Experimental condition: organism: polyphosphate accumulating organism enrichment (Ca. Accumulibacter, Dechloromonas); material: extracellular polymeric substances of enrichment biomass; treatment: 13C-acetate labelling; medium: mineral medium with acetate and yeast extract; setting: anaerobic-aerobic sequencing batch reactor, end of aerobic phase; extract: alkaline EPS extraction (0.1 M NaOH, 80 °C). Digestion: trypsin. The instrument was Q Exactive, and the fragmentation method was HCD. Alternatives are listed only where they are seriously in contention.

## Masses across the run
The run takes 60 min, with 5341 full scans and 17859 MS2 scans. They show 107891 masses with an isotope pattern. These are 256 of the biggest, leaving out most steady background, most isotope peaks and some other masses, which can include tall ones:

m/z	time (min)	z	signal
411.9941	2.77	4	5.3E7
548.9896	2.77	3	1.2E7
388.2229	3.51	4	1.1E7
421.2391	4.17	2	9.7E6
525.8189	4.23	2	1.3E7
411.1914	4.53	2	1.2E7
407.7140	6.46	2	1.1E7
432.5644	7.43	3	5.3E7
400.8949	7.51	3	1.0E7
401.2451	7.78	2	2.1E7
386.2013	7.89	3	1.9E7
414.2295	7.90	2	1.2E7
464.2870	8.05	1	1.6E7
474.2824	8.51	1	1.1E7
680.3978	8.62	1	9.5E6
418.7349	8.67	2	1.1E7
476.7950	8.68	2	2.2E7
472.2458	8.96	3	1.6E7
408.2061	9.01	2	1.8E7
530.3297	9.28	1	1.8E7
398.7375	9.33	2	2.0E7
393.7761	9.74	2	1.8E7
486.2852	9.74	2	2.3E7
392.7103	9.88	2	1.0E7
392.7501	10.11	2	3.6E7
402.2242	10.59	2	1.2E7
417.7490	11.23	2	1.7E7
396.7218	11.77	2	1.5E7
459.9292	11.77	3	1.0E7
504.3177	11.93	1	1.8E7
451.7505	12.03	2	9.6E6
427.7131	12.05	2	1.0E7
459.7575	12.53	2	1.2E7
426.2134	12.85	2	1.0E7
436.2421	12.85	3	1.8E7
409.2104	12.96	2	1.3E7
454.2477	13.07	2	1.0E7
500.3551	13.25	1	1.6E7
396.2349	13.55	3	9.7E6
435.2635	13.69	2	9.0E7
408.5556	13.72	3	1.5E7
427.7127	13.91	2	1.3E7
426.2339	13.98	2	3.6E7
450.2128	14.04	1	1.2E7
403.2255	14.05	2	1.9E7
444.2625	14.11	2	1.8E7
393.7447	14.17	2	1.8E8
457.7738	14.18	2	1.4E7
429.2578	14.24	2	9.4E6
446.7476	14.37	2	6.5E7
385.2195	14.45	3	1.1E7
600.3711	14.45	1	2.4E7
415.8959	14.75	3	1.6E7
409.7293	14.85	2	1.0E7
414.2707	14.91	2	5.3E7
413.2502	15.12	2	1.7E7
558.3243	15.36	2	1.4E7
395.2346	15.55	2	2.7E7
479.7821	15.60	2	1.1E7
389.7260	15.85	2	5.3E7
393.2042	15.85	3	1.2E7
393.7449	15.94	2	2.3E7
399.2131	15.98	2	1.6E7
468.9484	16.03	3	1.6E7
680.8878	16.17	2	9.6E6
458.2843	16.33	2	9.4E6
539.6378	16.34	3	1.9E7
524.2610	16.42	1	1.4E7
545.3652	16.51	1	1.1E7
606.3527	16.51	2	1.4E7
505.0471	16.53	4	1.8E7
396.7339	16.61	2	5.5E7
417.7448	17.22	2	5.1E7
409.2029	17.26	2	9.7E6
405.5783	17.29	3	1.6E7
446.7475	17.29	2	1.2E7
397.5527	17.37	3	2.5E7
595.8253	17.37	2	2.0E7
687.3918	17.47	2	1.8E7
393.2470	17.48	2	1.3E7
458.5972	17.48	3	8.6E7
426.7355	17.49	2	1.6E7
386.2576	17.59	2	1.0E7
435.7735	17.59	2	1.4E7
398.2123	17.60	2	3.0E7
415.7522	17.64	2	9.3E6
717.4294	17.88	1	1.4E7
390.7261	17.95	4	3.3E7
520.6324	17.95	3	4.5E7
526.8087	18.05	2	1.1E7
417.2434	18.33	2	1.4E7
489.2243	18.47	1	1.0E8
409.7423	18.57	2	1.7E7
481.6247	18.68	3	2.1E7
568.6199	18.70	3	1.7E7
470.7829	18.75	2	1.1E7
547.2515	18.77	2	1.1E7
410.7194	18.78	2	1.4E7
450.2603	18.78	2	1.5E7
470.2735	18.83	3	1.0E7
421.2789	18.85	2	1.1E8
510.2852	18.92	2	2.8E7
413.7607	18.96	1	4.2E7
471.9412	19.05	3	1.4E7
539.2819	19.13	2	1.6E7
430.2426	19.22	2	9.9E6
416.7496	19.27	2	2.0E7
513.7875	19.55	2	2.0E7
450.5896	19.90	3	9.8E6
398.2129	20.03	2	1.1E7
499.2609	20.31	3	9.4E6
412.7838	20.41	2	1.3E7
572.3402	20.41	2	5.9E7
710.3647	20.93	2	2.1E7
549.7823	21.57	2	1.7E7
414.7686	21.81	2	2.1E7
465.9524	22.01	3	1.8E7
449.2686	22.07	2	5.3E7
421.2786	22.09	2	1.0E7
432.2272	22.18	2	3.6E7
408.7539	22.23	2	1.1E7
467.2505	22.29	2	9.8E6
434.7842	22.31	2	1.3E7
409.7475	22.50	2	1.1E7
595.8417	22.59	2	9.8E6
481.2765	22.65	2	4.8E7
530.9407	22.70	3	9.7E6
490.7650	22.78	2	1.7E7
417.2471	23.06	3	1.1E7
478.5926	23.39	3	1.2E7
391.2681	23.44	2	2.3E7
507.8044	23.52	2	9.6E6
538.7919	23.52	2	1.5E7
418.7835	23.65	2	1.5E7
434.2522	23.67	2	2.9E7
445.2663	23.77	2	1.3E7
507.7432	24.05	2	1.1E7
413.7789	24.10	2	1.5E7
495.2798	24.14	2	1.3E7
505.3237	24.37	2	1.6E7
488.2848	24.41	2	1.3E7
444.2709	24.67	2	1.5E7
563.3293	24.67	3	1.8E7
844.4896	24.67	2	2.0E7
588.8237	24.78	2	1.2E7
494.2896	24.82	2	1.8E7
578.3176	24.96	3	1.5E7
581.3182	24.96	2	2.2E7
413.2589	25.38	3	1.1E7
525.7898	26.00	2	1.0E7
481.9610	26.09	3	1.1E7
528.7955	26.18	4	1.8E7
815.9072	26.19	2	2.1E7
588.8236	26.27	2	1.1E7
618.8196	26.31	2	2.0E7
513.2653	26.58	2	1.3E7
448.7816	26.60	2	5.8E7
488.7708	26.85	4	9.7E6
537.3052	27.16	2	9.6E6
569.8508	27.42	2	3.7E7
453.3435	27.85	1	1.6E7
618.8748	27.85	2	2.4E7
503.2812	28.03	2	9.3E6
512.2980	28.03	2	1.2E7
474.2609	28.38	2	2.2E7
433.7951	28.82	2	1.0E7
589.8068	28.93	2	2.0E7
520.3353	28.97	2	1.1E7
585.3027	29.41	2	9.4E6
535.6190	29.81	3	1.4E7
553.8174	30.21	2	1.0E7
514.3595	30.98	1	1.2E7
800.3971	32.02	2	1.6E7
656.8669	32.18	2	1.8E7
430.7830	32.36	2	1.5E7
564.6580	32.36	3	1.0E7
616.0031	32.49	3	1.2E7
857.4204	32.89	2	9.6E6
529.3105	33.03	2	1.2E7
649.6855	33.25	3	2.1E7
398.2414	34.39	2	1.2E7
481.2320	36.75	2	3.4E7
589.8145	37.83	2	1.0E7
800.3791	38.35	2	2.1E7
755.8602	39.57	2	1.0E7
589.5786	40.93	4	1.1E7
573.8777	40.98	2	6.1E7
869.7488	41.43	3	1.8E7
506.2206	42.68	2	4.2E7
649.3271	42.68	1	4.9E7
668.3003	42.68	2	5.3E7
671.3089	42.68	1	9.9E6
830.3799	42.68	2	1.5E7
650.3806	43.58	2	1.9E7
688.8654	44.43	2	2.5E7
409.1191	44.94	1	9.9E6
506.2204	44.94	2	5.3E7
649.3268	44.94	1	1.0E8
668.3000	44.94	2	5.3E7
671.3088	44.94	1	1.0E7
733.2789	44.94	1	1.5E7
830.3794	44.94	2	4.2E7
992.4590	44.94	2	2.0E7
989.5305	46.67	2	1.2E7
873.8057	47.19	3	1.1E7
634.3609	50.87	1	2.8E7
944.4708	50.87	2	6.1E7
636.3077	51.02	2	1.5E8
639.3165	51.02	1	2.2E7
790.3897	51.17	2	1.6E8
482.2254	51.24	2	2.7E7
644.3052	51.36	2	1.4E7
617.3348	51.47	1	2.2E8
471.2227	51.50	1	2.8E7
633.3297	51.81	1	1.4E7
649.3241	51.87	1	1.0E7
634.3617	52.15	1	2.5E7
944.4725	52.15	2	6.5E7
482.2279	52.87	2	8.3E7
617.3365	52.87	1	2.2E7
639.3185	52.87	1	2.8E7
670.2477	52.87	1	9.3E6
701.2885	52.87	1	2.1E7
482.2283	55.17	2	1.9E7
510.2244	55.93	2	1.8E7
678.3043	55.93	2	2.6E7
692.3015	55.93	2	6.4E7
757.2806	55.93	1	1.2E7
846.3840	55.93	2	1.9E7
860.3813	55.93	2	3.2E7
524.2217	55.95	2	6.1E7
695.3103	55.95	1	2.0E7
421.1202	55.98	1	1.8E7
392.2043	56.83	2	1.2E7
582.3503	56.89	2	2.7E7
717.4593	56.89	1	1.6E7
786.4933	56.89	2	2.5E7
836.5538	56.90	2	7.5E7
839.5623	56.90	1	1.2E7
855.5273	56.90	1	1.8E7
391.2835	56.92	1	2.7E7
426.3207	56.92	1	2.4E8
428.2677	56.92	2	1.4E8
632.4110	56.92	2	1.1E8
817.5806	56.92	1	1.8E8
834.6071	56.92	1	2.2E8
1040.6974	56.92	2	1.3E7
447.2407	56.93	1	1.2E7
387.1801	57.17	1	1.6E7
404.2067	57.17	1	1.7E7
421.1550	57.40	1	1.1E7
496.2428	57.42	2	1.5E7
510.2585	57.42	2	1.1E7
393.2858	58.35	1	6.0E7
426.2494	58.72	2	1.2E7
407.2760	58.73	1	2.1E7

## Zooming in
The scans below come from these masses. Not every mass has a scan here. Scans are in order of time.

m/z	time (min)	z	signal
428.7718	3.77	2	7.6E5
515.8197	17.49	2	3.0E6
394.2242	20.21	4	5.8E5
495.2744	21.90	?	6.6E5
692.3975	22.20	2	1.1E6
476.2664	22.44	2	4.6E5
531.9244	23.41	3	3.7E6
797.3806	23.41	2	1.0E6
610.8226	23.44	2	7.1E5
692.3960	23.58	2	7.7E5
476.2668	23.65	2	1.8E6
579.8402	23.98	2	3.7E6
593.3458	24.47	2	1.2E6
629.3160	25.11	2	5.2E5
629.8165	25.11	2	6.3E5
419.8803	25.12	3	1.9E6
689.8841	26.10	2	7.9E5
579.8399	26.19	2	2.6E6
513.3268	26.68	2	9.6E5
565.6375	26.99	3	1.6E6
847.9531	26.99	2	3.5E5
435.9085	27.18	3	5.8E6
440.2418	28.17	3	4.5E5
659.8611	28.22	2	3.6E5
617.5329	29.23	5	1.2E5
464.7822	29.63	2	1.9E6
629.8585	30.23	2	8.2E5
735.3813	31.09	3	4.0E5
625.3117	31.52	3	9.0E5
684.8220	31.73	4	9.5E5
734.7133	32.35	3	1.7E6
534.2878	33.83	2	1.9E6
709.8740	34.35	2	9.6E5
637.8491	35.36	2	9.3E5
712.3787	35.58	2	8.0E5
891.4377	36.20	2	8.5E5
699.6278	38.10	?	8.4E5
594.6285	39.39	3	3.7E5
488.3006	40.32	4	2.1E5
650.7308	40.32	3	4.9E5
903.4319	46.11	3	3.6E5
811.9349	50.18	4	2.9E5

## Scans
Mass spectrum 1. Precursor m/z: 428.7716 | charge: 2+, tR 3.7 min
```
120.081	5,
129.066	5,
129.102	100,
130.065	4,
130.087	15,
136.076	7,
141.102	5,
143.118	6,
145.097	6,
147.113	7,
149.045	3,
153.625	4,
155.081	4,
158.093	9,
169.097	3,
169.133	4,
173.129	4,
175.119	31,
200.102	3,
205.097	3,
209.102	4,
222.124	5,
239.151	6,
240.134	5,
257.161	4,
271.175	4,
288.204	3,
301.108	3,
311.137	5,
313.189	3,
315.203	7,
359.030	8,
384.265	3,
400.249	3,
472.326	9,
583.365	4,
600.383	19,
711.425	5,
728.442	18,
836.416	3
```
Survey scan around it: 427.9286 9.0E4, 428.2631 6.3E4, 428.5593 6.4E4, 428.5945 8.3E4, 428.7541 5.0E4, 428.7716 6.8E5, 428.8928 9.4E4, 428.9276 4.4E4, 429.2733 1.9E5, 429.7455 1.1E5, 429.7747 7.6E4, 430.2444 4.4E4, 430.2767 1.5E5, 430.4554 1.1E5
Candidates:
1. KQQALLR (0.99)
Fragment ions:
y1-NH3: 158.093
y1: 175.119
b2-H2O: 239.151
b2-NH3: 240.134
b2: 257.161
y2-NH3: 271.175
y2: 288.204
internal-QAL: 313.189
y3-NH3: 384.265
y4: 472.326
y5: 600.383
y6: 728.442

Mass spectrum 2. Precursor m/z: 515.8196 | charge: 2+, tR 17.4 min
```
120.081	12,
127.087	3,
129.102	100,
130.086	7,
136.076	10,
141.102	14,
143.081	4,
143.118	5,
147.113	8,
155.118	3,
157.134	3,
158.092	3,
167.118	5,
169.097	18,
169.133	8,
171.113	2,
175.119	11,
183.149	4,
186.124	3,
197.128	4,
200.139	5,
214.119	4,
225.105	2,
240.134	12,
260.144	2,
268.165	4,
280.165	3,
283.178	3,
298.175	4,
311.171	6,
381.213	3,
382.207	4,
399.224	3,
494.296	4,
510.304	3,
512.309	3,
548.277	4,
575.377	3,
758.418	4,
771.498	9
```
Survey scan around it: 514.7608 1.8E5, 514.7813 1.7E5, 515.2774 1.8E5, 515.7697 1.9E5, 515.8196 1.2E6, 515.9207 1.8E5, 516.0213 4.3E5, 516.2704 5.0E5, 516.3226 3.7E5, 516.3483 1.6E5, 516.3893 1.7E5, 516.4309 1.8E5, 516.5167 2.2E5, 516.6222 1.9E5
Candidates:
1. KMPVTTLLK (0.90)
Fragment ions:
y1-H2O: 129.102
y1-NH3: 130.086
y1: 147.113
b2: 260.144
y5: 575.377
y7: 771.498

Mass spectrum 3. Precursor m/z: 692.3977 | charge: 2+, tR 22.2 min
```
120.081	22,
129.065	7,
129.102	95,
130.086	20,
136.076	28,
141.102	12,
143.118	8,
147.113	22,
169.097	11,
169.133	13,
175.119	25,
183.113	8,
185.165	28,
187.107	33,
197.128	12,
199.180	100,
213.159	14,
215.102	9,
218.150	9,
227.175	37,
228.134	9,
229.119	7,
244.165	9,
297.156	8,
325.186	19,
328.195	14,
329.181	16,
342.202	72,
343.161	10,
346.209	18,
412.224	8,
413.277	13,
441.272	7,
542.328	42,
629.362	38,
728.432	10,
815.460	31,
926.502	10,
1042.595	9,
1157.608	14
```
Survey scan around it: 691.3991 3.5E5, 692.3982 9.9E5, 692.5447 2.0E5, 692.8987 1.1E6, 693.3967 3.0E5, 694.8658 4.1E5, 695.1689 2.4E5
Candidates:
1. IIDVQSVSPVQAK (0.99)
Fragment ions:
y1-H2O: 129.102
y1-NH3: 130.086
y1: 147.113
internal-SV-H2O: 169.097
internal-PV-CO: 169.133
internal-SV: 187.107
internal-PV: 197.128
a2: 199.180
internal-DV: 215.102
y2: 218.150
b2: 227.175
internal-VQ: 228.134
internal-ID: 229.119
internal-PVQ: 325.186
y3-H2O: 328.195
y3-NH3: 329.181
b3: 342.202
internal-DVQ: 343.161
y3: 346.209
a4: 413.277
b4: 441.272
y5: 542.328
y6: 629.362
y7: 728.432
y8: 815.460
y9-NH3: 926.502
y10: 1042.595
y11: 1157.608

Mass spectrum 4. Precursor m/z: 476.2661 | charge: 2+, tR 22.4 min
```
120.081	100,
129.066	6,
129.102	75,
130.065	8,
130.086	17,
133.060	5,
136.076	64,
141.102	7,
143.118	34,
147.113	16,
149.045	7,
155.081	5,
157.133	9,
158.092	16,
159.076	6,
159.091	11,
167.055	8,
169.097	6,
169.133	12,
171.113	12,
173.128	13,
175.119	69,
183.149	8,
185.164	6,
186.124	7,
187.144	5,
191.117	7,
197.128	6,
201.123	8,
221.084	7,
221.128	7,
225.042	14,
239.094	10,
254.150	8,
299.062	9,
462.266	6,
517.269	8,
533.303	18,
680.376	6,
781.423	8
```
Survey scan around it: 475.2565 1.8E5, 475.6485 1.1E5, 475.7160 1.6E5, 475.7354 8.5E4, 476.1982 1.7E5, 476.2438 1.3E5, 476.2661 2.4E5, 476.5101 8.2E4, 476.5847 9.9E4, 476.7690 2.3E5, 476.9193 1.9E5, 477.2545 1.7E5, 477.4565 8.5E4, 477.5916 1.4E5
Candidates:
1. GLTFASSLR (0.99)
Fragment ions:
imm. F: 120.081
a2: 143.118
y1-NH3: 158.092
internal-AS: 159.076
b2: 171.113
internal-SL-CO: 173.128
y1: 175.119
internal-SL: 201.123
b3-H2O: 254.150
y4: 462.266
y5: 533.303
y6: 680.376
y7: 781.423

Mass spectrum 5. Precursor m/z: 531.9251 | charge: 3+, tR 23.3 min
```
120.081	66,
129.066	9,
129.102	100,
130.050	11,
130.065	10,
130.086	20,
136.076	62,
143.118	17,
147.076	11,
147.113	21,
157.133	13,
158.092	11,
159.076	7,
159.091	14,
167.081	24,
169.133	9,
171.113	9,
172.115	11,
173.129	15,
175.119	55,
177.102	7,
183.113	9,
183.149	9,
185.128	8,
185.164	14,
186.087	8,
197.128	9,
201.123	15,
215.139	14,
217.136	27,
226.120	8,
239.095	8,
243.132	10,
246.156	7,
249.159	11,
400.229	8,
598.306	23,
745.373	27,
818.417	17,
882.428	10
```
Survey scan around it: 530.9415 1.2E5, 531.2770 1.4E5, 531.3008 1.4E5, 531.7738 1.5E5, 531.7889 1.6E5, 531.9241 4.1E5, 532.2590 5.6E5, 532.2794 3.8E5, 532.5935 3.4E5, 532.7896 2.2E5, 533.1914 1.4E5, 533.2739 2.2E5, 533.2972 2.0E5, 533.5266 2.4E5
Candidates:
1. [Gln->pyro-Glu]-QMLEAGVHFGHQTR (0.90)
Fragment ions:
imm. F: 120.081
y1-NH3: 158.092
y1: 175.119
y5: 598.306
y6: 745.373
y7: 882.428

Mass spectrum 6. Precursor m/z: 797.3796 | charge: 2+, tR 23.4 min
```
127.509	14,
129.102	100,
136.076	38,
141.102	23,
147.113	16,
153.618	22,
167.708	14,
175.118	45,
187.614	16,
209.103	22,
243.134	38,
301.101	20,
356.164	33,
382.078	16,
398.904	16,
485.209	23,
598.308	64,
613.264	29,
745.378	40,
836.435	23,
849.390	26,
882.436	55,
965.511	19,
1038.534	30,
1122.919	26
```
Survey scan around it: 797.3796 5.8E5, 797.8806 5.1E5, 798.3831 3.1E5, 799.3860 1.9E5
The same neutral mass as scan 5, in a different charge state and at about the same time. Shared peaks include scan 5's y1, y5, y6 and y7.
Candidates:
1. [Gln->pyro-Glu]-QMLEAGVHFGHQTR (0.99)
Fragment ions:
y1: 175.118
internal-LE: 243.134
b3: 356.164
b4: 485.209
y5: 598.308
b6: 613.264
y6: 745.378
b8: 849.390
y7: 882.436
y9: 1038.534

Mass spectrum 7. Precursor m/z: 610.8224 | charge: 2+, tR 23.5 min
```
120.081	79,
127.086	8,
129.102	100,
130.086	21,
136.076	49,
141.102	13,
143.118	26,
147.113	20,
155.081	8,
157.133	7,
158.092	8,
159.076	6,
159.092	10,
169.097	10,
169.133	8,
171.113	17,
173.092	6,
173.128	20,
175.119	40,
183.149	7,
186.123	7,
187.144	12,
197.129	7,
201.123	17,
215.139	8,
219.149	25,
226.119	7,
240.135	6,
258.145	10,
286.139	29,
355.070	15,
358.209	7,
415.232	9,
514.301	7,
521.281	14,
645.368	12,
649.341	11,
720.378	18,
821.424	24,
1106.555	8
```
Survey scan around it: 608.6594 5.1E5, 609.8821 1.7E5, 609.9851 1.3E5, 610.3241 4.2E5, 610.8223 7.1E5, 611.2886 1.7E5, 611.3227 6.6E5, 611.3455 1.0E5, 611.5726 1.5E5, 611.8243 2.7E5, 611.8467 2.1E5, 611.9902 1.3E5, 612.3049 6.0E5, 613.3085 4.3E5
Candidates:
1. FVEMTVVGPGGK (0.90)
Fragment ions:
imm. F: 120.081
y1-H2O: 129.102
y1-NH3: 130.086
y1: 147.113
y2-H2O: 186.123
a2: 219.149
y4: 358.209
y5: 415.232
y6: 514.301

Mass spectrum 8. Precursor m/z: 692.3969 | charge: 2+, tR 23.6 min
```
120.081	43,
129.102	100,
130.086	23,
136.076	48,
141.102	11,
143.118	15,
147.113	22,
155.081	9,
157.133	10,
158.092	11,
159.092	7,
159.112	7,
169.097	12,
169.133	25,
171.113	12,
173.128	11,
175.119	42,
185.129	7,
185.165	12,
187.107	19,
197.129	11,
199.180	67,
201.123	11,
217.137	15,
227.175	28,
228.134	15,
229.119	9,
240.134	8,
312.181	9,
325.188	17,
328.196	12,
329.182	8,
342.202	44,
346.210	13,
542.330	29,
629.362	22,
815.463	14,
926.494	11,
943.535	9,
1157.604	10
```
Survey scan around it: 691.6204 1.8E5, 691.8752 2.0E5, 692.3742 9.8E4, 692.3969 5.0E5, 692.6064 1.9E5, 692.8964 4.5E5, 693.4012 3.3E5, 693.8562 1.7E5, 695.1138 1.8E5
Same precursor as scan 3. Recurring here: scan 3's b2, b3, y1, y3, y5, y6, y8 and y11.
Candidates:
1. IIDVQSVSPVQAK (0.99)
Fragment ions:
y1-H2O: 129.102
y1-NH3: 130.086
y1: 147.113
a2: 199.180
y2-NH3: 201.123
b2: 227.175
internal-PVQ: 325.188
y3-H2O: 328.196
y3-NH3: 329.182
b3: 342.202
y3: 346.210
y5: 542.330
y6: 629.362
y8: 815.463
y9-NH3: 926.494
y9: 943.535
y11: 1157.604

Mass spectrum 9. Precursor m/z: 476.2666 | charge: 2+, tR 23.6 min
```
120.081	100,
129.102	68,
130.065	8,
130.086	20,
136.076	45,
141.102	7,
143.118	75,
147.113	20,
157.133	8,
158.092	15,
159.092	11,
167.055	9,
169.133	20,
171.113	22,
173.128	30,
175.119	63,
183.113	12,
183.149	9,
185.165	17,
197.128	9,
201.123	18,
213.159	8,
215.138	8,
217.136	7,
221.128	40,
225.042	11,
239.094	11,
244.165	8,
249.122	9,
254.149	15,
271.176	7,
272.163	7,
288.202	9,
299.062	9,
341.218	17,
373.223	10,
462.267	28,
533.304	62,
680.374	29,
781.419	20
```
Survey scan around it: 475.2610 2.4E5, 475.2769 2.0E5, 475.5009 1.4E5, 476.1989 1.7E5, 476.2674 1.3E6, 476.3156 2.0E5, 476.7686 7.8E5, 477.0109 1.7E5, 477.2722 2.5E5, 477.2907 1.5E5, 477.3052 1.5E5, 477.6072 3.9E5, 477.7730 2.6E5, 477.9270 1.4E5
Same precursor as scan 4. Recurring here: that scan's b2, y1, y4, y5, y6 and y7.
Candidates:
1. GLTFASSLR (0.99)
Fragment ions:
imm. F: 120.081
a2: 143.118
y1-NH3: 158.092
b2: 171.113
internal-SL-CO: 173.128
y1: 175.119
internal-SL-H2O: 183.113
internal-LT-H2O: 197.128
internal-SL: 201.123
internal-LT: 215.138
internal-TF-CO: 221.128
a3: 244.165
internal-TF: 249.122
b3-H2O: 254.149
y2-NH3: 271.176
b3: 272.163
y2: 288.202
y4: 462.267
y5: 533.304
y6: 680.374
y7: 781.419

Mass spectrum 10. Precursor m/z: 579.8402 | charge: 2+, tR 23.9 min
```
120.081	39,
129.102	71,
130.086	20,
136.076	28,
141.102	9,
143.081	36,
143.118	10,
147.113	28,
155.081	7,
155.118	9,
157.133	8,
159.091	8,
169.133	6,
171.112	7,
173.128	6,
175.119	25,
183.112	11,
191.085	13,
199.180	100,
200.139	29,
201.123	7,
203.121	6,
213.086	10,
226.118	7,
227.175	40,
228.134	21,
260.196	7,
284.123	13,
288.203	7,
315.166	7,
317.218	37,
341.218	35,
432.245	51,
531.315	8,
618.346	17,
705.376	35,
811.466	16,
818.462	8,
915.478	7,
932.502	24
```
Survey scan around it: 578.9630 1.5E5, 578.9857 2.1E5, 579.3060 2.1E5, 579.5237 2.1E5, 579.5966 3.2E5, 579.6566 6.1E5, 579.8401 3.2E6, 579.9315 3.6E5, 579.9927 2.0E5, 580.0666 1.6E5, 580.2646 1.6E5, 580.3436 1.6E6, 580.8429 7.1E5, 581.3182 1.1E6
Candidates:
1. IINISSVN[Deamidated]GLK (0.99)
Fragment ions:
y1-H2O: 129.102
y1-NH3: 130.086
internal-GL-CO: 143.118
y1: 147.113
internal-GL: 171.112
internal-IS-CO: 173.128
internal-IS-H2O: 183.112
a2: 199.180
internal-IN-CO: 200.139
internal-IS: 201.123
b2: 227.175
internal-IN: 228.134
y2: 260.196
internal-NIS: 315.166
y3: 317.218
b3: 341.218
y4: 432.245
y5: 531.315
y6: 618.346
y7: 705.376
y8: 818.462
y9-NH3: 915.478
y9: 932.502

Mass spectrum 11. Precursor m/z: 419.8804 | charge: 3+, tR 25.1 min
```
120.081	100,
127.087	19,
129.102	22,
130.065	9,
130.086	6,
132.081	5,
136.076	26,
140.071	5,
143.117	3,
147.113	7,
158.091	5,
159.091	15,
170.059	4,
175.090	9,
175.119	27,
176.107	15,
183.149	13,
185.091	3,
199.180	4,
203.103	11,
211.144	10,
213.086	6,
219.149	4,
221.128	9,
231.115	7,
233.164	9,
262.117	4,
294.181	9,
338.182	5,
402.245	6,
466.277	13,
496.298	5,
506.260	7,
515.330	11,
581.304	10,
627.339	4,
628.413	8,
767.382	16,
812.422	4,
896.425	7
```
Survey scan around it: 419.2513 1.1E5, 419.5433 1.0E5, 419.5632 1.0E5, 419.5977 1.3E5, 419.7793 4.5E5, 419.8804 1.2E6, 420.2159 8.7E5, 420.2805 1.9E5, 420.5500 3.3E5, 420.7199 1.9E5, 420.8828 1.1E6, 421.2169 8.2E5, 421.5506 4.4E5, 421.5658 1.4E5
Candidates:
1. IFTEWDKYR (0.99)
Fragment ions:
imm. F: 120.081
imm. Y: 136.076
y1-NH3: 158.091
imm. W: 159.091
y1: 175.119
a2: 233.164
y2: 338.182
y3: 466.277
y4: 581.304
y5: 767.382
y6: 896.425

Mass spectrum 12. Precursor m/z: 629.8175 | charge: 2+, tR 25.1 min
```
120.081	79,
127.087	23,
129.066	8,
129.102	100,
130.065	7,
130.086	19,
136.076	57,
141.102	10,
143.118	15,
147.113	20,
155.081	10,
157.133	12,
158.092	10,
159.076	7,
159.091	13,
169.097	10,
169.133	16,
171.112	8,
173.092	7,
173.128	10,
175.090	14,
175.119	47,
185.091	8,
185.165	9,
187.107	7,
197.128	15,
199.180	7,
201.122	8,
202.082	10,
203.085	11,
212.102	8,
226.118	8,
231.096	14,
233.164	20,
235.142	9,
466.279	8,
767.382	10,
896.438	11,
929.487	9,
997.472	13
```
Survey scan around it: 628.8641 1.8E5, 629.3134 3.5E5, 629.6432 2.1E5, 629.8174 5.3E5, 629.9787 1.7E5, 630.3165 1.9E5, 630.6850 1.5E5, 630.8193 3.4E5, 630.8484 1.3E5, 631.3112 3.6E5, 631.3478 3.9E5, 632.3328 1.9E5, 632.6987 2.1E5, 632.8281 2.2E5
Candidates:
1. IFTEWDKYR at M+1 (0.99)
Fragment ions:
imm. F: 120.081
imm. Y: 136.076
y1-NH3: 158.092
imm. W: 159.091
y1: 175.119
a2: 233.164
y3: 466.279
y5: 767.382
y7: 997.472

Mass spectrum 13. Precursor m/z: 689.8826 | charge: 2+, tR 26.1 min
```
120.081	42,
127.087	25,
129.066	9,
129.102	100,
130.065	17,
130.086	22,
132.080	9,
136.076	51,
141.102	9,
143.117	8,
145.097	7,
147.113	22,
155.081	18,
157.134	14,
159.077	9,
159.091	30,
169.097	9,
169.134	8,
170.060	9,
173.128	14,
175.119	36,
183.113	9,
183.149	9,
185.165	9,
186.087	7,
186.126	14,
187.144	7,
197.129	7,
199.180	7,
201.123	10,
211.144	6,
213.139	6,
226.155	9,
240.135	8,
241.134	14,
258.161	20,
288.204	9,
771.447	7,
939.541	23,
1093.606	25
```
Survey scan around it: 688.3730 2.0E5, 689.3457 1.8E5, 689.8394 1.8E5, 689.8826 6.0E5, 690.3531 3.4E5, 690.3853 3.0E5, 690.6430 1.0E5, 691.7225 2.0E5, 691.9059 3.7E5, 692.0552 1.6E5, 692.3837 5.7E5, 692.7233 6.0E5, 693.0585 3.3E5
Candidates:
1. WVGPPAQLVQQR (0.90)
Fragment ions:
imm. W: 159.091
y1: 175.119
a2: 258.161
y6: 771.447
y8: 939.541
y10: 1093.606

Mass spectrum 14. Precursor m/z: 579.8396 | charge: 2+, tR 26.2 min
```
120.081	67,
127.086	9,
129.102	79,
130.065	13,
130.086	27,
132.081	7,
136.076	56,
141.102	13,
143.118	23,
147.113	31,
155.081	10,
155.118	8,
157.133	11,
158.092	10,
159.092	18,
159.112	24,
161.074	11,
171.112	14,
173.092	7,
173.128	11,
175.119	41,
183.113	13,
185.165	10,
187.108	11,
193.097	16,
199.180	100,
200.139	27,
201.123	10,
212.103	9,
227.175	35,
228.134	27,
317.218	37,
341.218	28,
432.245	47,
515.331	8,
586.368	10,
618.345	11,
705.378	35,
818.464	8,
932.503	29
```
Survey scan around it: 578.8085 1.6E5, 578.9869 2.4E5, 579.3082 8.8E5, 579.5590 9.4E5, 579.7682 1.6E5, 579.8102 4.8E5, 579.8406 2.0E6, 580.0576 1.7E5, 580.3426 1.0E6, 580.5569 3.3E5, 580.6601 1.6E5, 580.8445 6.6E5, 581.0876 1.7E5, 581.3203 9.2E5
Same precursor as scan 10, but 2 min later. The peaks in common include scan 10's b3, y1, y3, y4, y6, y7, y8 and y9.
Candidates:
1. IINISSVN[Deamidated]GLK (0.99)
Fragment ions:
y1-H2O: 129.102
y1-NH3: 130.086
internal-GL-CO: 143.118
y1: 147.113
internal-SV-CO: 159.112
internal-GL: 171.112
internal-IS-CO: 173.128
internal-IS-H2O: 183.113
internal-SV: 187.108
a2: 199.180
internal-IN-CO: 200.139
internal-IS: 201.123
b2: 227.175
internal-IN: 228.134
y3: 317.218
b3: 341.218
y4: 432.245
y6: 618.345
y7: 705.378
y8: 818.464
y9: 932.503

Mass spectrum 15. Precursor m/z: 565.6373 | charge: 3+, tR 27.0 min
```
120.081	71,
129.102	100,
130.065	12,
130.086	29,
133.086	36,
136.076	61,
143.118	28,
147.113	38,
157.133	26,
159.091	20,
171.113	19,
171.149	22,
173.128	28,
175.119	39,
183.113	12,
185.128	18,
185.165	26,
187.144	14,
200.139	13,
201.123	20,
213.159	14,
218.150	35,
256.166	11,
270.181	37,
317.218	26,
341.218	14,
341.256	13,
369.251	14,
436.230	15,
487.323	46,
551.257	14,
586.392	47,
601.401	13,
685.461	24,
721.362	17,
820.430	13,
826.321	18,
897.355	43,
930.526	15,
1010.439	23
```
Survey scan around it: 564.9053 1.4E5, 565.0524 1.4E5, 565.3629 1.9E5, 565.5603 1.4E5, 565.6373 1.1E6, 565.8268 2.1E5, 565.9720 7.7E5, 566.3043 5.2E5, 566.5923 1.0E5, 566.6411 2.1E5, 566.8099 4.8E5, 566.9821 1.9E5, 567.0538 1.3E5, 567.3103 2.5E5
Candidates:
1. LTHEDDDALVVGIVAK (0.99)
Fragment ions:
y1-H2O: 129.102
y1-NH3: 130.086
y1: 147.113
a2: 187.144
y2-H2O: 200.139
y2-NH3: 201.123
y2: 218.150
internal-VVG: 256.166
internal-VGI: 270.181
y3: 317.218
internal-GIVA: 341.218
internal-LVVG: 369.251
y5: 487.323
y6: 586.392
y7: 685.461
b7: 826.321
b8: 897.355
b9: 1010.439

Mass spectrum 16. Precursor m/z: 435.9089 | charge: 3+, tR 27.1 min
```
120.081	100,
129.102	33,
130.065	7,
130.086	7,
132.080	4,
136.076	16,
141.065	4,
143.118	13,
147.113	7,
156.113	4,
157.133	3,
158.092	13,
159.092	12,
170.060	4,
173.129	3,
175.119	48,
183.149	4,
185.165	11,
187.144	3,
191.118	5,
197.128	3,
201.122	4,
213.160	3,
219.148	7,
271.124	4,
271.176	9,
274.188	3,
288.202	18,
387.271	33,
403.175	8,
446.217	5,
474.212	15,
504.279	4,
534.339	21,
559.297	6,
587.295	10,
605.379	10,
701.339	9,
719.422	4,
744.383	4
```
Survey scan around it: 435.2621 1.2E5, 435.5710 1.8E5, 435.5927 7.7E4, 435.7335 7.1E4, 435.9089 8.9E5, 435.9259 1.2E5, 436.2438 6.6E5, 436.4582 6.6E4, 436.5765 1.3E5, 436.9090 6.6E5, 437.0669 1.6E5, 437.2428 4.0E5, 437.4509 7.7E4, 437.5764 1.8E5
Candidates:
1. MRDALNAFVIR (0.99)
Fragment ions:
imm. F: 120.081
y1-NH3: 158.092
y1: 175.119
internal-VI-CO: 185.165
internal-VI: 213.160
b2-NH3: 271.124
y2-NH3: 271.176
y2: 288.202
y3: 387.271
b3: 403.175
a4: 446.217
b4: 474.212
y4: 534.339
a5: 559.297
b5: 587.295
y5: 605.379
b6: 701.339
y6: 719.422

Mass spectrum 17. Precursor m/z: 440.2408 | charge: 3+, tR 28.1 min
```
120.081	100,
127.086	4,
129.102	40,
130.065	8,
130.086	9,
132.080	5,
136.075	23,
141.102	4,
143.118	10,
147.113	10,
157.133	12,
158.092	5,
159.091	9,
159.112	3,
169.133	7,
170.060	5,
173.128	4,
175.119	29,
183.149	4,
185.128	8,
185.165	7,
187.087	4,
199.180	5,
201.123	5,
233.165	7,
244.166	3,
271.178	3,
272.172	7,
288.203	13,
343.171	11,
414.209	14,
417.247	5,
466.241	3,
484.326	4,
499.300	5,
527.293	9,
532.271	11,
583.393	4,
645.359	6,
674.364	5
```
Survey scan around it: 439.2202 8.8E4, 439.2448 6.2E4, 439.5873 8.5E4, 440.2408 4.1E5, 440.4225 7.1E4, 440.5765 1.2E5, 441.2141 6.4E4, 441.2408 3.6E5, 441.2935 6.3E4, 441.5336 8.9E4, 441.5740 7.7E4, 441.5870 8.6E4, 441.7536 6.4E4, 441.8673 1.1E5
Candidates:
1. RADAIFIDELR (0.99)
Fragment ions:
imm. F: 120.081
internal-AI-CO: 157.133
y1-NH3: 158.092
y1: 175.119
internal-AI: 185.128
y2-NH3: 271.178
y2: 288.203
b3: 343.171
b4: 414.209
y3: 417.247
a5: 499.300
b5: 527.293
y4: 532.271
y5: 645.359
b6: 674.364

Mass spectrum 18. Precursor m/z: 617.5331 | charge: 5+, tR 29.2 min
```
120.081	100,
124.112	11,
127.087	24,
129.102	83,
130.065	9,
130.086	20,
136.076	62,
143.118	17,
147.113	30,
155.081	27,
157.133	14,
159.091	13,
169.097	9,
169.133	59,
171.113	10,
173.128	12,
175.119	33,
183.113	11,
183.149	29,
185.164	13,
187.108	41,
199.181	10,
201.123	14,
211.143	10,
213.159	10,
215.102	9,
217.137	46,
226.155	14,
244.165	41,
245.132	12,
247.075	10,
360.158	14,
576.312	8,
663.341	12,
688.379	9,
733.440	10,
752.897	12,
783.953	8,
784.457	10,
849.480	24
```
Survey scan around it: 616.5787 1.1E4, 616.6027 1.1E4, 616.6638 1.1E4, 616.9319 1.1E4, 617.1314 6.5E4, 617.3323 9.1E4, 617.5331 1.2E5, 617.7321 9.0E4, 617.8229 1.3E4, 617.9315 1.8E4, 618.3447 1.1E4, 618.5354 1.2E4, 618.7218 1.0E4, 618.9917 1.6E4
Candidates:
1. IMDVLGRPIDEAGPIEGNEVRPIHASAPK at M+2 (0.60)
Fragment ions:
y1-H2O: 129.102
y1-NH3: 130.086
y1: 147.113
a2: 217.137
y2-H2O: 226.155
y2: 244.165
b2: 245.132
b3: 360.158
y13++: 688.379
y14++: 752.897

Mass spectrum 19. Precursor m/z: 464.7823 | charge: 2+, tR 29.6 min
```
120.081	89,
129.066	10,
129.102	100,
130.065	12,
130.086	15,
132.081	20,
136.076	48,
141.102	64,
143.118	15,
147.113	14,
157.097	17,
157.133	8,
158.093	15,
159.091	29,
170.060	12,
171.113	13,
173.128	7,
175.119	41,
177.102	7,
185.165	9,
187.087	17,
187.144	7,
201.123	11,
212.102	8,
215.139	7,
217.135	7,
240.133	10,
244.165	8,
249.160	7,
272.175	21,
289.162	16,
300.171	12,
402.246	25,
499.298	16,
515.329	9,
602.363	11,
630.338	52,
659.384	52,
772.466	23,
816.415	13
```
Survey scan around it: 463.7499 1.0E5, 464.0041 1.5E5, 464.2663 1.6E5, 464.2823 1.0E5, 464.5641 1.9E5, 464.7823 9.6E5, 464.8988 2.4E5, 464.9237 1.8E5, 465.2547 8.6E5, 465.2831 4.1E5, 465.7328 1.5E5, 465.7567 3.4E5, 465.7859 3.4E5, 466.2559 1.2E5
Candidates:
1. GVLGSILGGR (0.99)
Fragment ions:
a2: 129.102
b2: 157.097
y1-NH3: 158.093
y1: 175.119
y3: 289.162
y4: 402.246
y5: 515.329
y6: 602.363
y7: 659.384
y8: 772.466

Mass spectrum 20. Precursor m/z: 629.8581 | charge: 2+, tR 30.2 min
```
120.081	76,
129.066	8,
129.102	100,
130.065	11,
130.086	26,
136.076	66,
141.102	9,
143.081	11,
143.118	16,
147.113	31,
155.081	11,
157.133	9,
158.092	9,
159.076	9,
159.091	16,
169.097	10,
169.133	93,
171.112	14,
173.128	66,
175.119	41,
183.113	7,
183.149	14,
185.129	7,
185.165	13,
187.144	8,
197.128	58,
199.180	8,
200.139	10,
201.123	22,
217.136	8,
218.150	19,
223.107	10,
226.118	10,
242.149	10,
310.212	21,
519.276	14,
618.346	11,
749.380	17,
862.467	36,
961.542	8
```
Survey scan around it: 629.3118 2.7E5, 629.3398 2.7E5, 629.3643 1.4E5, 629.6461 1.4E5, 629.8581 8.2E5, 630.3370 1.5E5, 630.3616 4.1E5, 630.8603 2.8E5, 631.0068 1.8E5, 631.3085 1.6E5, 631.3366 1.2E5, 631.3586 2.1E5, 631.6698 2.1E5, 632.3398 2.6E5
Candidates:
1. SLPVLMVTAEAK (0.99)
Fragment ions:
y1-H2O: 129.102
y1-NH3: 130.086
y1: 147.113
a2: 173.128
b2-H2O: 183.113
y2-H2O: 200.139
b2: 201.123
y2: 218.150
internal-LPV: 310.212
y5: 519.276
y6: 618.346
y7: 749.380
y8: 862.467
y9: 961.542

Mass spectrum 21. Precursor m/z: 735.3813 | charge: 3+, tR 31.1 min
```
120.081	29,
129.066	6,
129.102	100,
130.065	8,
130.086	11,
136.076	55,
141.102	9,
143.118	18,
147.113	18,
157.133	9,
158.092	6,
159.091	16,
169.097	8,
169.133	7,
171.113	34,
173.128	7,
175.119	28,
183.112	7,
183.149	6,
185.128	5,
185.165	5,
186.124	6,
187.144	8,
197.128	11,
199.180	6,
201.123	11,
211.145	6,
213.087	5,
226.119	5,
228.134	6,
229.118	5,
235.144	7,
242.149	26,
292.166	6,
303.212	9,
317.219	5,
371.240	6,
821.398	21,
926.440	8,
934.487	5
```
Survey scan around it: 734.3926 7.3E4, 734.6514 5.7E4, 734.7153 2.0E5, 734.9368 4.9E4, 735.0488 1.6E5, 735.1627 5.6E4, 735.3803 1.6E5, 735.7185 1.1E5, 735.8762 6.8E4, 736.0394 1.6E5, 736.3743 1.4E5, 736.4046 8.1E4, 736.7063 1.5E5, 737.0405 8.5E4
Candidates:
1. YKGGKLEYVETLGGGMMAAVK at M+2 (0.90)
Fragment ions:
y1-H2O: 129.102
y1-NH3: 130.086
imm. Y: 136.076
y1: 147.113
internal-LGG: 228.134
internal-AAV: 242.149
b2: 292.166
y3: 317.219
internal-KGGK: 371.240
y9: 821.398
y10: 934.487

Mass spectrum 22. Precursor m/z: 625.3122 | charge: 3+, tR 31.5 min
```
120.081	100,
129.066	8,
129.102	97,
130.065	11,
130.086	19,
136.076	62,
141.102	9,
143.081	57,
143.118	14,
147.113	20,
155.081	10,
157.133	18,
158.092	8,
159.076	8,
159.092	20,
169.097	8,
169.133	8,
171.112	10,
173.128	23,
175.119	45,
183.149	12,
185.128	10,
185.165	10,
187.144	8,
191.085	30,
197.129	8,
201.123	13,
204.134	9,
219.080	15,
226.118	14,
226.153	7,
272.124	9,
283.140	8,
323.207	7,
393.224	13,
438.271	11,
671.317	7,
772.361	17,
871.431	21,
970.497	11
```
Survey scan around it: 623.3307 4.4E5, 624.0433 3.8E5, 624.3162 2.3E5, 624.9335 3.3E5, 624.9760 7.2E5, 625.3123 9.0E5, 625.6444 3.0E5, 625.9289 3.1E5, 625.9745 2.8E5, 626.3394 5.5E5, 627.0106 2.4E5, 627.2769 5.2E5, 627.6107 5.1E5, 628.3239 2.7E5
Candidates:
1. SMEAAIGDKVVTYDFAR at M+1 (0.90)
Fragment ions:
imm. F: 120.081
imm. Y: 136.076
internal-AA: 143.081
internal-IG-CO: 143.118
internal-AI-CO: 157.133
y1-NH3: 158.092
internal-IG: 171.112
internal-VT-CO: 173.128
y1: 175.119
internal-AI: 185.128
a2: 191.085
internal-VT: 201.123
b2: 219.080
internal-EAA: 272.124
y3: 393.224
y5: 671.317
y6: 772.361
y7: 871.431
y8: 970.497

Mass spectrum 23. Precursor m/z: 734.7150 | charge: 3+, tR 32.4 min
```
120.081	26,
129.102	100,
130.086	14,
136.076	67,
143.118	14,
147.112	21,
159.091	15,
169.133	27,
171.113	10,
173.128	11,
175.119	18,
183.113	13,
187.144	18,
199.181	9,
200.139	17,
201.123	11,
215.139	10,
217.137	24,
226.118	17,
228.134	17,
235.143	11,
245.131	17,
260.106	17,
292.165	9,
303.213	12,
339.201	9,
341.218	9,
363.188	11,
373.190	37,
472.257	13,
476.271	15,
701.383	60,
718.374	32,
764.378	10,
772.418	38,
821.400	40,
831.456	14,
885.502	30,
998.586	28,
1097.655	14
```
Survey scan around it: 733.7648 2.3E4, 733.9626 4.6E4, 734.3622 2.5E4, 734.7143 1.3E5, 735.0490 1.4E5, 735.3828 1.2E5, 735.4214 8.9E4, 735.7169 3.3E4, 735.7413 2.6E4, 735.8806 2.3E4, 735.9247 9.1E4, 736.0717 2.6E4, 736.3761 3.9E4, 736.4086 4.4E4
Candidates:
1. YKGGKLEYVETLGGGMMAAVK (0.60)
Fragment ions:
y1-H2O: 129.102
y1-NH3: 130.086
imm. Y: 136.076
y1: 147.112
b2: 292.165
y8: 764.378
y9: 821.400

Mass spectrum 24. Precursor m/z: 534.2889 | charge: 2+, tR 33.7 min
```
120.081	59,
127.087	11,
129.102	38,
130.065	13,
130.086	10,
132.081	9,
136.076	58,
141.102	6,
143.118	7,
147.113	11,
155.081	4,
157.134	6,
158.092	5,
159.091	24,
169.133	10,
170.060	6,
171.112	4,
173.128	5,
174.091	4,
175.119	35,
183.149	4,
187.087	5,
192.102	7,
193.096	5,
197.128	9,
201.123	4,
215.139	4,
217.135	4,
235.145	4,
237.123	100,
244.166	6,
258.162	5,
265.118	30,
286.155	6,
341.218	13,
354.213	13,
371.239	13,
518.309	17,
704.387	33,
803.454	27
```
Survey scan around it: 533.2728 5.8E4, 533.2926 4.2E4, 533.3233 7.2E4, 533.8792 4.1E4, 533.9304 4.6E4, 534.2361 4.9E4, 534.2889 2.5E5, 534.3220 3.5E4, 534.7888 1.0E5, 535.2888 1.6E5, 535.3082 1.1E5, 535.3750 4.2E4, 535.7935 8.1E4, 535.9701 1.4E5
Candidates:
1. TYVWFPVR (0.99)
Fragment ions:
imm. F: 120.081
imm. Y: 136.076
y1-NH3: 158.092
imm. W: 159.091
internal-PV-CO: 169.133
y1: 175.119
internal-PV: 197.128
a2: 237.123
b2: 265.118
internal-VW: 286.155
y3-NH3: 354.213
y3: 371.239
y4: 518.309
y5: 704.387
y6: 803.454

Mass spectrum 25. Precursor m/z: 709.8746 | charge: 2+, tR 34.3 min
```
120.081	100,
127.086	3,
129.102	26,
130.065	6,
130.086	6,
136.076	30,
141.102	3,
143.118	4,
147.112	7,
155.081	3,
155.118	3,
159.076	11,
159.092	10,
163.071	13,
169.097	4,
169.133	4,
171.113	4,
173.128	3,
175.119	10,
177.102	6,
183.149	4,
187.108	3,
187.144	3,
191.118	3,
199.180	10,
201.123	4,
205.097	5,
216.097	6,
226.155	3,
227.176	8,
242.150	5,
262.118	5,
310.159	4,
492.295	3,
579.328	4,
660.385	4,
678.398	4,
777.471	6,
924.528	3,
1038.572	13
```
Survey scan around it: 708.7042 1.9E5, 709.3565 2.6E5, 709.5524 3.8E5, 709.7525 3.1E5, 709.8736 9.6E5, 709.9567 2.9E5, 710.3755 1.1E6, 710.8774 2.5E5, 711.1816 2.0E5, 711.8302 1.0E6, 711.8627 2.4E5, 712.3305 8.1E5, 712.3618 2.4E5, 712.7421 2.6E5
Candidates:
1. IGAIHSVVFGGFASG (0.99)
Fragment ions:
imm. F: 120.081
a2: 143.118
internal-AS: 159.076
y2: 163.071
internal-SV-H2O: 169.097
b2: 171.113
internal-FG-CO: 177.102
internal-SV: 187.108
internal-FG: 205.097
y3-H2O: 216.097
b3: 242.150
internal-FGG: 262.118
b5: 492.295
b6: 579.328
b7-H2O: 660.385
b7: 678.398
b8: 777.471
b9: 924.528
b11: 1038.572

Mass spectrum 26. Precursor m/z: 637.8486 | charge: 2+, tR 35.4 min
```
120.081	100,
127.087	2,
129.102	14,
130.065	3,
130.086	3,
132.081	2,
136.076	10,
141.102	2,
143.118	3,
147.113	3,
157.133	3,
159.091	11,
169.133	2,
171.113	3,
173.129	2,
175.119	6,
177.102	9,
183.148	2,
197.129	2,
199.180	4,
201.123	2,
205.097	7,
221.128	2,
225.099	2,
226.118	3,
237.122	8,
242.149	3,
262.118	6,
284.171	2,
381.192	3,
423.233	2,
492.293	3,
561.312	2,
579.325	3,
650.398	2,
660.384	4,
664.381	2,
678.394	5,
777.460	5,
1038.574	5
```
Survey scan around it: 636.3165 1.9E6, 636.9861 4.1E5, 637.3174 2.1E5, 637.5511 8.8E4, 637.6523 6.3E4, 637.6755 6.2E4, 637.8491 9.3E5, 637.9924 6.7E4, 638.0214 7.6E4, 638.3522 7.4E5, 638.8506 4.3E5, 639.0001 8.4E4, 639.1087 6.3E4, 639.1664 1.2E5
Relative to scan 25, the neutral mass is about 144.05 Da lighter. Recurring here: scan 25's b2, b3, b5, b6, b7, b8 and b11.
Candidates:
1. IGAIHSVVFGGFA (0.99)
Fragment ions:
imm. F: 120.081
a2: 143.118
b2: 171.113
internal-FG-CO: 177.102
internal-FG: 205.097
internal-HS: 225.099
y2: 237.122
b3: 242.149
internal-FGG: 262.118
internal-HSVV: 423.233
b5: 492.293
b6-H2O: 561.312
b6: 579.325
a7: 650.398
b7-H2O: 660.384
b7: 678.394
b8: 777.460
b11: 1038.574

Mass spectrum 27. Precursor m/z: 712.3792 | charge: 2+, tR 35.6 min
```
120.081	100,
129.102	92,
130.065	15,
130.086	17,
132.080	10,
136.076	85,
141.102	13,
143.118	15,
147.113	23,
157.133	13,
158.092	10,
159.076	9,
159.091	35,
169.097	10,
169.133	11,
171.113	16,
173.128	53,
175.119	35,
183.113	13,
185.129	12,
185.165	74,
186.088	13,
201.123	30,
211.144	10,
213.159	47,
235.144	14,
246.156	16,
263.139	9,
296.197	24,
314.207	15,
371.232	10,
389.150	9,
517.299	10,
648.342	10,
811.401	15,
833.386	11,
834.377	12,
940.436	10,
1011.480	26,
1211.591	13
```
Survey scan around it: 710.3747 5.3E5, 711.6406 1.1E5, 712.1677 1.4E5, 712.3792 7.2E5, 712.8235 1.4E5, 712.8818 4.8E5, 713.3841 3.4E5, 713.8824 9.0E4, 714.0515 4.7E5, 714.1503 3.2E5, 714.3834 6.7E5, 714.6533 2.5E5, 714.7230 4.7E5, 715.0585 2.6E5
Candidates:
1. IVTVAEYMEQIK (0.99)
Fragment ions:
y1-H2O: 129.102
y1-NH3: 130.086
imm. Y: 136.076
y1: 147.113
a2: 185.165
b2: 213.159
b3-H2O: 296.197
b3: 314.207
y3-NH3: 371.232
internal-MEQ: 389.150
y4: 517.299
y5: 648.342
y6: 811.401
y7: 940.436
y8: 1011.480
y10: 1211.591

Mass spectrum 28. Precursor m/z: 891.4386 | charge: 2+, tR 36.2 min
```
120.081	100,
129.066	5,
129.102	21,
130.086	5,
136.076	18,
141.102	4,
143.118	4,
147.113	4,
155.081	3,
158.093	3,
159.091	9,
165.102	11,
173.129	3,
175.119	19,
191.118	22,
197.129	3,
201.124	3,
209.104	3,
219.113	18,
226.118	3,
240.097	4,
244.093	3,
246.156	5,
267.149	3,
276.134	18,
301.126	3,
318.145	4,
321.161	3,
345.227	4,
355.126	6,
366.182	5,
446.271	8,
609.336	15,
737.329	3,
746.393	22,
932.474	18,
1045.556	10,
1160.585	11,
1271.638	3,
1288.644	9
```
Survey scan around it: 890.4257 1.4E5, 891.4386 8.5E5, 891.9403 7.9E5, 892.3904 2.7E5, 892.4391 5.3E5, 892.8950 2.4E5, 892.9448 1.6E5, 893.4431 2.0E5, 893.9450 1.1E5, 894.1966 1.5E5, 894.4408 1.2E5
Candidates:
1. AFFQQDLWHYTVAR (0.99)
Fragment ions:
imm. F: 120.081
imm. Y: 136.076
y1-NH3: 158.093
imm. W: 159.091
internal-TV-CO: 173.129
y1: 175.119
a2: 191.118
internal-TV: 201.124
b2: 219.113
internal-QD: 244.093
y2: 246.156
internal-FQ: 276.134
y3: 345.227
b3: 366.182
y4: 446.271
y5: 609.336
b6: 737.329
y6: 746.393
y7: 932.474
y8: 1045.556
y9: 1160.585
y10: 1288.644

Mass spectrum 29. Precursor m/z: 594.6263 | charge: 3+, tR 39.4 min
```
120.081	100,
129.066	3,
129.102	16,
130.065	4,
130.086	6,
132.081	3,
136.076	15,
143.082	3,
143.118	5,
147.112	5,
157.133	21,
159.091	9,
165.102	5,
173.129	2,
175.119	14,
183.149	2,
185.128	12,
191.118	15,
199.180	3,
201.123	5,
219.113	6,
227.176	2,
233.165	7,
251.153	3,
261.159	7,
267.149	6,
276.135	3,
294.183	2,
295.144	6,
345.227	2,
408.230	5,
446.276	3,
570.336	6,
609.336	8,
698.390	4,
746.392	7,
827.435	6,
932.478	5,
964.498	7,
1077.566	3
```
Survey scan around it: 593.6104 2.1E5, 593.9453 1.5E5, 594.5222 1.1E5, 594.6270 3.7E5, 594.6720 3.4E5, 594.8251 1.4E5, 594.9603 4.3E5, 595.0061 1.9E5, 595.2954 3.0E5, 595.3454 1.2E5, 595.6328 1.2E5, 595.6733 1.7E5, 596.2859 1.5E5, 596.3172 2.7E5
The same neutral mass as scan 28, in a different charge state, but 3 min later. The peaks in common include scan 28's b2, y1, y3, y4, y5, y6 and y7.
Candidates:
1. AFFQQDLWHYTVAR (0.90)
Fragment ions:
imm. F: 120.081
imm. Y: 136.076
imm. W: 159.091
internal-TV-CO: 173.129
y1: 175.119
a2: 191.118
internal-TV: 201.123
b2: 219.113
internal-FF-CO: 267.149
internal-FQ: 276.135
internal-FF: 295.144
y3: 345.227
y4: 446.276
y5: 609.336
y6: 746.392
y7: 932.478

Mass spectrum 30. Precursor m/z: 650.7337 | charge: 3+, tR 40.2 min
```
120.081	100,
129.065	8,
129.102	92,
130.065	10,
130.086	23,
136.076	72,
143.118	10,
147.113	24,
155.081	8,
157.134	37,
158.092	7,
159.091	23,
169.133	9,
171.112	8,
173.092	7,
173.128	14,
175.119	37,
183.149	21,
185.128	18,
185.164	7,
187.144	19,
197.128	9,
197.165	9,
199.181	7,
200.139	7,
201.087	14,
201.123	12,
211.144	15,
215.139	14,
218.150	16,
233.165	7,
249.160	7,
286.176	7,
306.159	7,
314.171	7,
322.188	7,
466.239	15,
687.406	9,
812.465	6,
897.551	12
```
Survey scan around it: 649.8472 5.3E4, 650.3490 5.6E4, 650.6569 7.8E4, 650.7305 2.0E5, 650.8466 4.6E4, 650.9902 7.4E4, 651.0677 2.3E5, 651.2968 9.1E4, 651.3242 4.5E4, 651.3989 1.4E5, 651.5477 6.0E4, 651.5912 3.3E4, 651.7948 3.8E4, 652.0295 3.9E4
Candidates:
1. KISNIRDLLPILEQVAK (0.85)
Fragment ions:
y1-H2O: 129.102
y1-NH3: 130.086
y1: 147.113
y2-H2O: 200.139
y2-NH3: 201.123
y2: 218.150
y6: 687.406
y8: 897.551

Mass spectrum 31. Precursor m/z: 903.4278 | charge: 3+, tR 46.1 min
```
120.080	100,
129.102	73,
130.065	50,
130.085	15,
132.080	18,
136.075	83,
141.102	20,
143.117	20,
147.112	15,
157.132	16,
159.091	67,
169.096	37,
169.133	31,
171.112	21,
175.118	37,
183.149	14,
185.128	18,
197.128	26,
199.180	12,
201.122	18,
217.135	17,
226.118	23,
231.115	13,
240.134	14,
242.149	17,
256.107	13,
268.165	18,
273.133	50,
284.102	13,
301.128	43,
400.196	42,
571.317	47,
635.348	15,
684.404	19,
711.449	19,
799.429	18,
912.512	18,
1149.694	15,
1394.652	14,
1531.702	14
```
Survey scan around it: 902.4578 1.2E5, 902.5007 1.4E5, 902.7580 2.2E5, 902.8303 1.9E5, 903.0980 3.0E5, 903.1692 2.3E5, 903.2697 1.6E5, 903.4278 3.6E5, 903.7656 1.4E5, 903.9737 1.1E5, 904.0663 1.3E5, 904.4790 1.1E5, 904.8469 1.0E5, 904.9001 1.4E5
Candidates:
1. NWVMIPAVTYHEDADITDLEAFR at M+2 (0.80)
Fragment ions:
imm. F: 120.080
imm. Y: 136.075
internal-PA-CO: 141.102
internal-AV-CO: 143.117
imm. W: 159.091
internal-PA: 169.096
internal-AV: 171.112
y1: 175.118
internal-VT: 201.122
internal-VM: 231.115
internal-PAV: 268.165
a2: 273.133
b2-NH3: 284.102
b2: 301.128
b3: 400.196
y5: 635.348
y13: 1531.702

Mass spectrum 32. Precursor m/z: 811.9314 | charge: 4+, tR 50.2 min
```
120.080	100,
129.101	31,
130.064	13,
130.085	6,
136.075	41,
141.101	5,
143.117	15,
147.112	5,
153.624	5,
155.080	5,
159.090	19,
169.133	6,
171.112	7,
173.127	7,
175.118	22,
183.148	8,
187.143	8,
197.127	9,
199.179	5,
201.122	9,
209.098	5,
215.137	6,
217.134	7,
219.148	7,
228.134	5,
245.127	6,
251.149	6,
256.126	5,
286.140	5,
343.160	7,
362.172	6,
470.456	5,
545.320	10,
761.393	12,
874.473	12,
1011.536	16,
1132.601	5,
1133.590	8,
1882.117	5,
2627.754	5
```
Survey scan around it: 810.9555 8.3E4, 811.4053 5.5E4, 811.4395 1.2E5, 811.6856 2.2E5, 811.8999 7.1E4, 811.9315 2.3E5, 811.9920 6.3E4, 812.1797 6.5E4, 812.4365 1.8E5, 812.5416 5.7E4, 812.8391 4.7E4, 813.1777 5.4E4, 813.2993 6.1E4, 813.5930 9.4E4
Candidates:
1. GIVKN[Deamidated]ITDYGAFVDLGGIDGLLHITDLAWR at M+1 (0.35)
2. GIVKNITDYGAFVDLGGIDGLLHITDLAWR at M+2 (0.25)
The extra dalton could be deamidation or an isotope peak.
Fragment ions for the first candidate:
imm. F: 120.080
imm. Y: 136.075
a2: 143.117
imm. W: 159.090
b2: 171.112
y1: 175.118
internal-IT-CO: 187.143
internal-IT-H2O: 197.127
internal-IT: 215.137
internal-LGG: 228.134
internal-LH: 251.149
internal-DLG: 286.140
internal-DLGG: 343.160
internal-FVD: 362.172
y4: 545.320
y6: 761.393
y7: 874.473
y8: 1011.536
b11: 1133.590

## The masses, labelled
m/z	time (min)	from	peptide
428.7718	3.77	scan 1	KQQALLR
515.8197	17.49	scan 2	KMPVTTLLK
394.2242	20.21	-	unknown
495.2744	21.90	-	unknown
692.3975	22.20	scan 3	IIDVQSVSPVQAK
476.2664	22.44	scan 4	GLTFASSLR
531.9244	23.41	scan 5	[Gln->pyro-Glu]-QMLEAGVHFGHQTR
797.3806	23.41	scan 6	[Gln->pyro-Glu]-QMLEAGVHFGHQTR
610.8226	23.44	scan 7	FVEMTVVGPGGK
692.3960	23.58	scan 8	IIDVQSVSPVQAK
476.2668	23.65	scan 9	GLTFASSLR
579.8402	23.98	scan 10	IINISSVN[Deamidated]GLK
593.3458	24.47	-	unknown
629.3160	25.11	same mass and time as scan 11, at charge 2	IFTEWDKYR
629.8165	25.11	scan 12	IFTEWDKYR at M+1
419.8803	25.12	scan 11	IFTEWDKYR
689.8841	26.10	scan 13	WVGPPAQLVQQR
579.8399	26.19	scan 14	IINISSVN[Deamidated]GLK
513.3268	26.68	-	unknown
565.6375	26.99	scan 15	LTHEDDDALVVGIVAK
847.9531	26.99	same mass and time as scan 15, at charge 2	LTHEDDDALVVGIVAK
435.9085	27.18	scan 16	MRDALNAFVIR
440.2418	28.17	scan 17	RADAIFIDELR
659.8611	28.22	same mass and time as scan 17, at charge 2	RADAIFIDELR
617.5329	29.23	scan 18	IMDVLGRPIDEAGPIEGNEVRPIHASAPK at M+2 (uncertain)
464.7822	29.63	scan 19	GVLGSILGGR
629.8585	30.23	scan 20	SLPVLMVTAEAK
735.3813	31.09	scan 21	YKGGKLEYVETLGGGMMAAVK at M+2
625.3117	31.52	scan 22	SMEAAIGDKVVTYDFAR at M+1
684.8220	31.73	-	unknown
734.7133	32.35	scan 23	YKGGKLEYVETLGGGMMAAVK (uncertain)
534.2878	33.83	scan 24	TYVWFPVR
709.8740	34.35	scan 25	IGAIHSVVFGGFASG
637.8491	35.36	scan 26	IGAIHSVVFGGFA
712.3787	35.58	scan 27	IVTVAEYMEQIK
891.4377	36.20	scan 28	AFFQQDLWHYTVAR
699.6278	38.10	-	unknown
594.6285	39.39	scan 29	AFFQQDLWHYTVAR
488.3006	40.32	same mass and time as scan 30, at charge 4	KISNIRDLLPILEQVAK
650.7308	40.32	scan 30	KISNIRDLLPILEQVAK
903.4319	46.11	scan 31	NWVMIPAVTYHEDADITDLEAFR at M+2 (uncertain)
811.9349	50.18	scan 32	GIVKN[Deamidated]ITDYGAFVDLGGIDGLLHITDLAWR at M+1 (only a guess)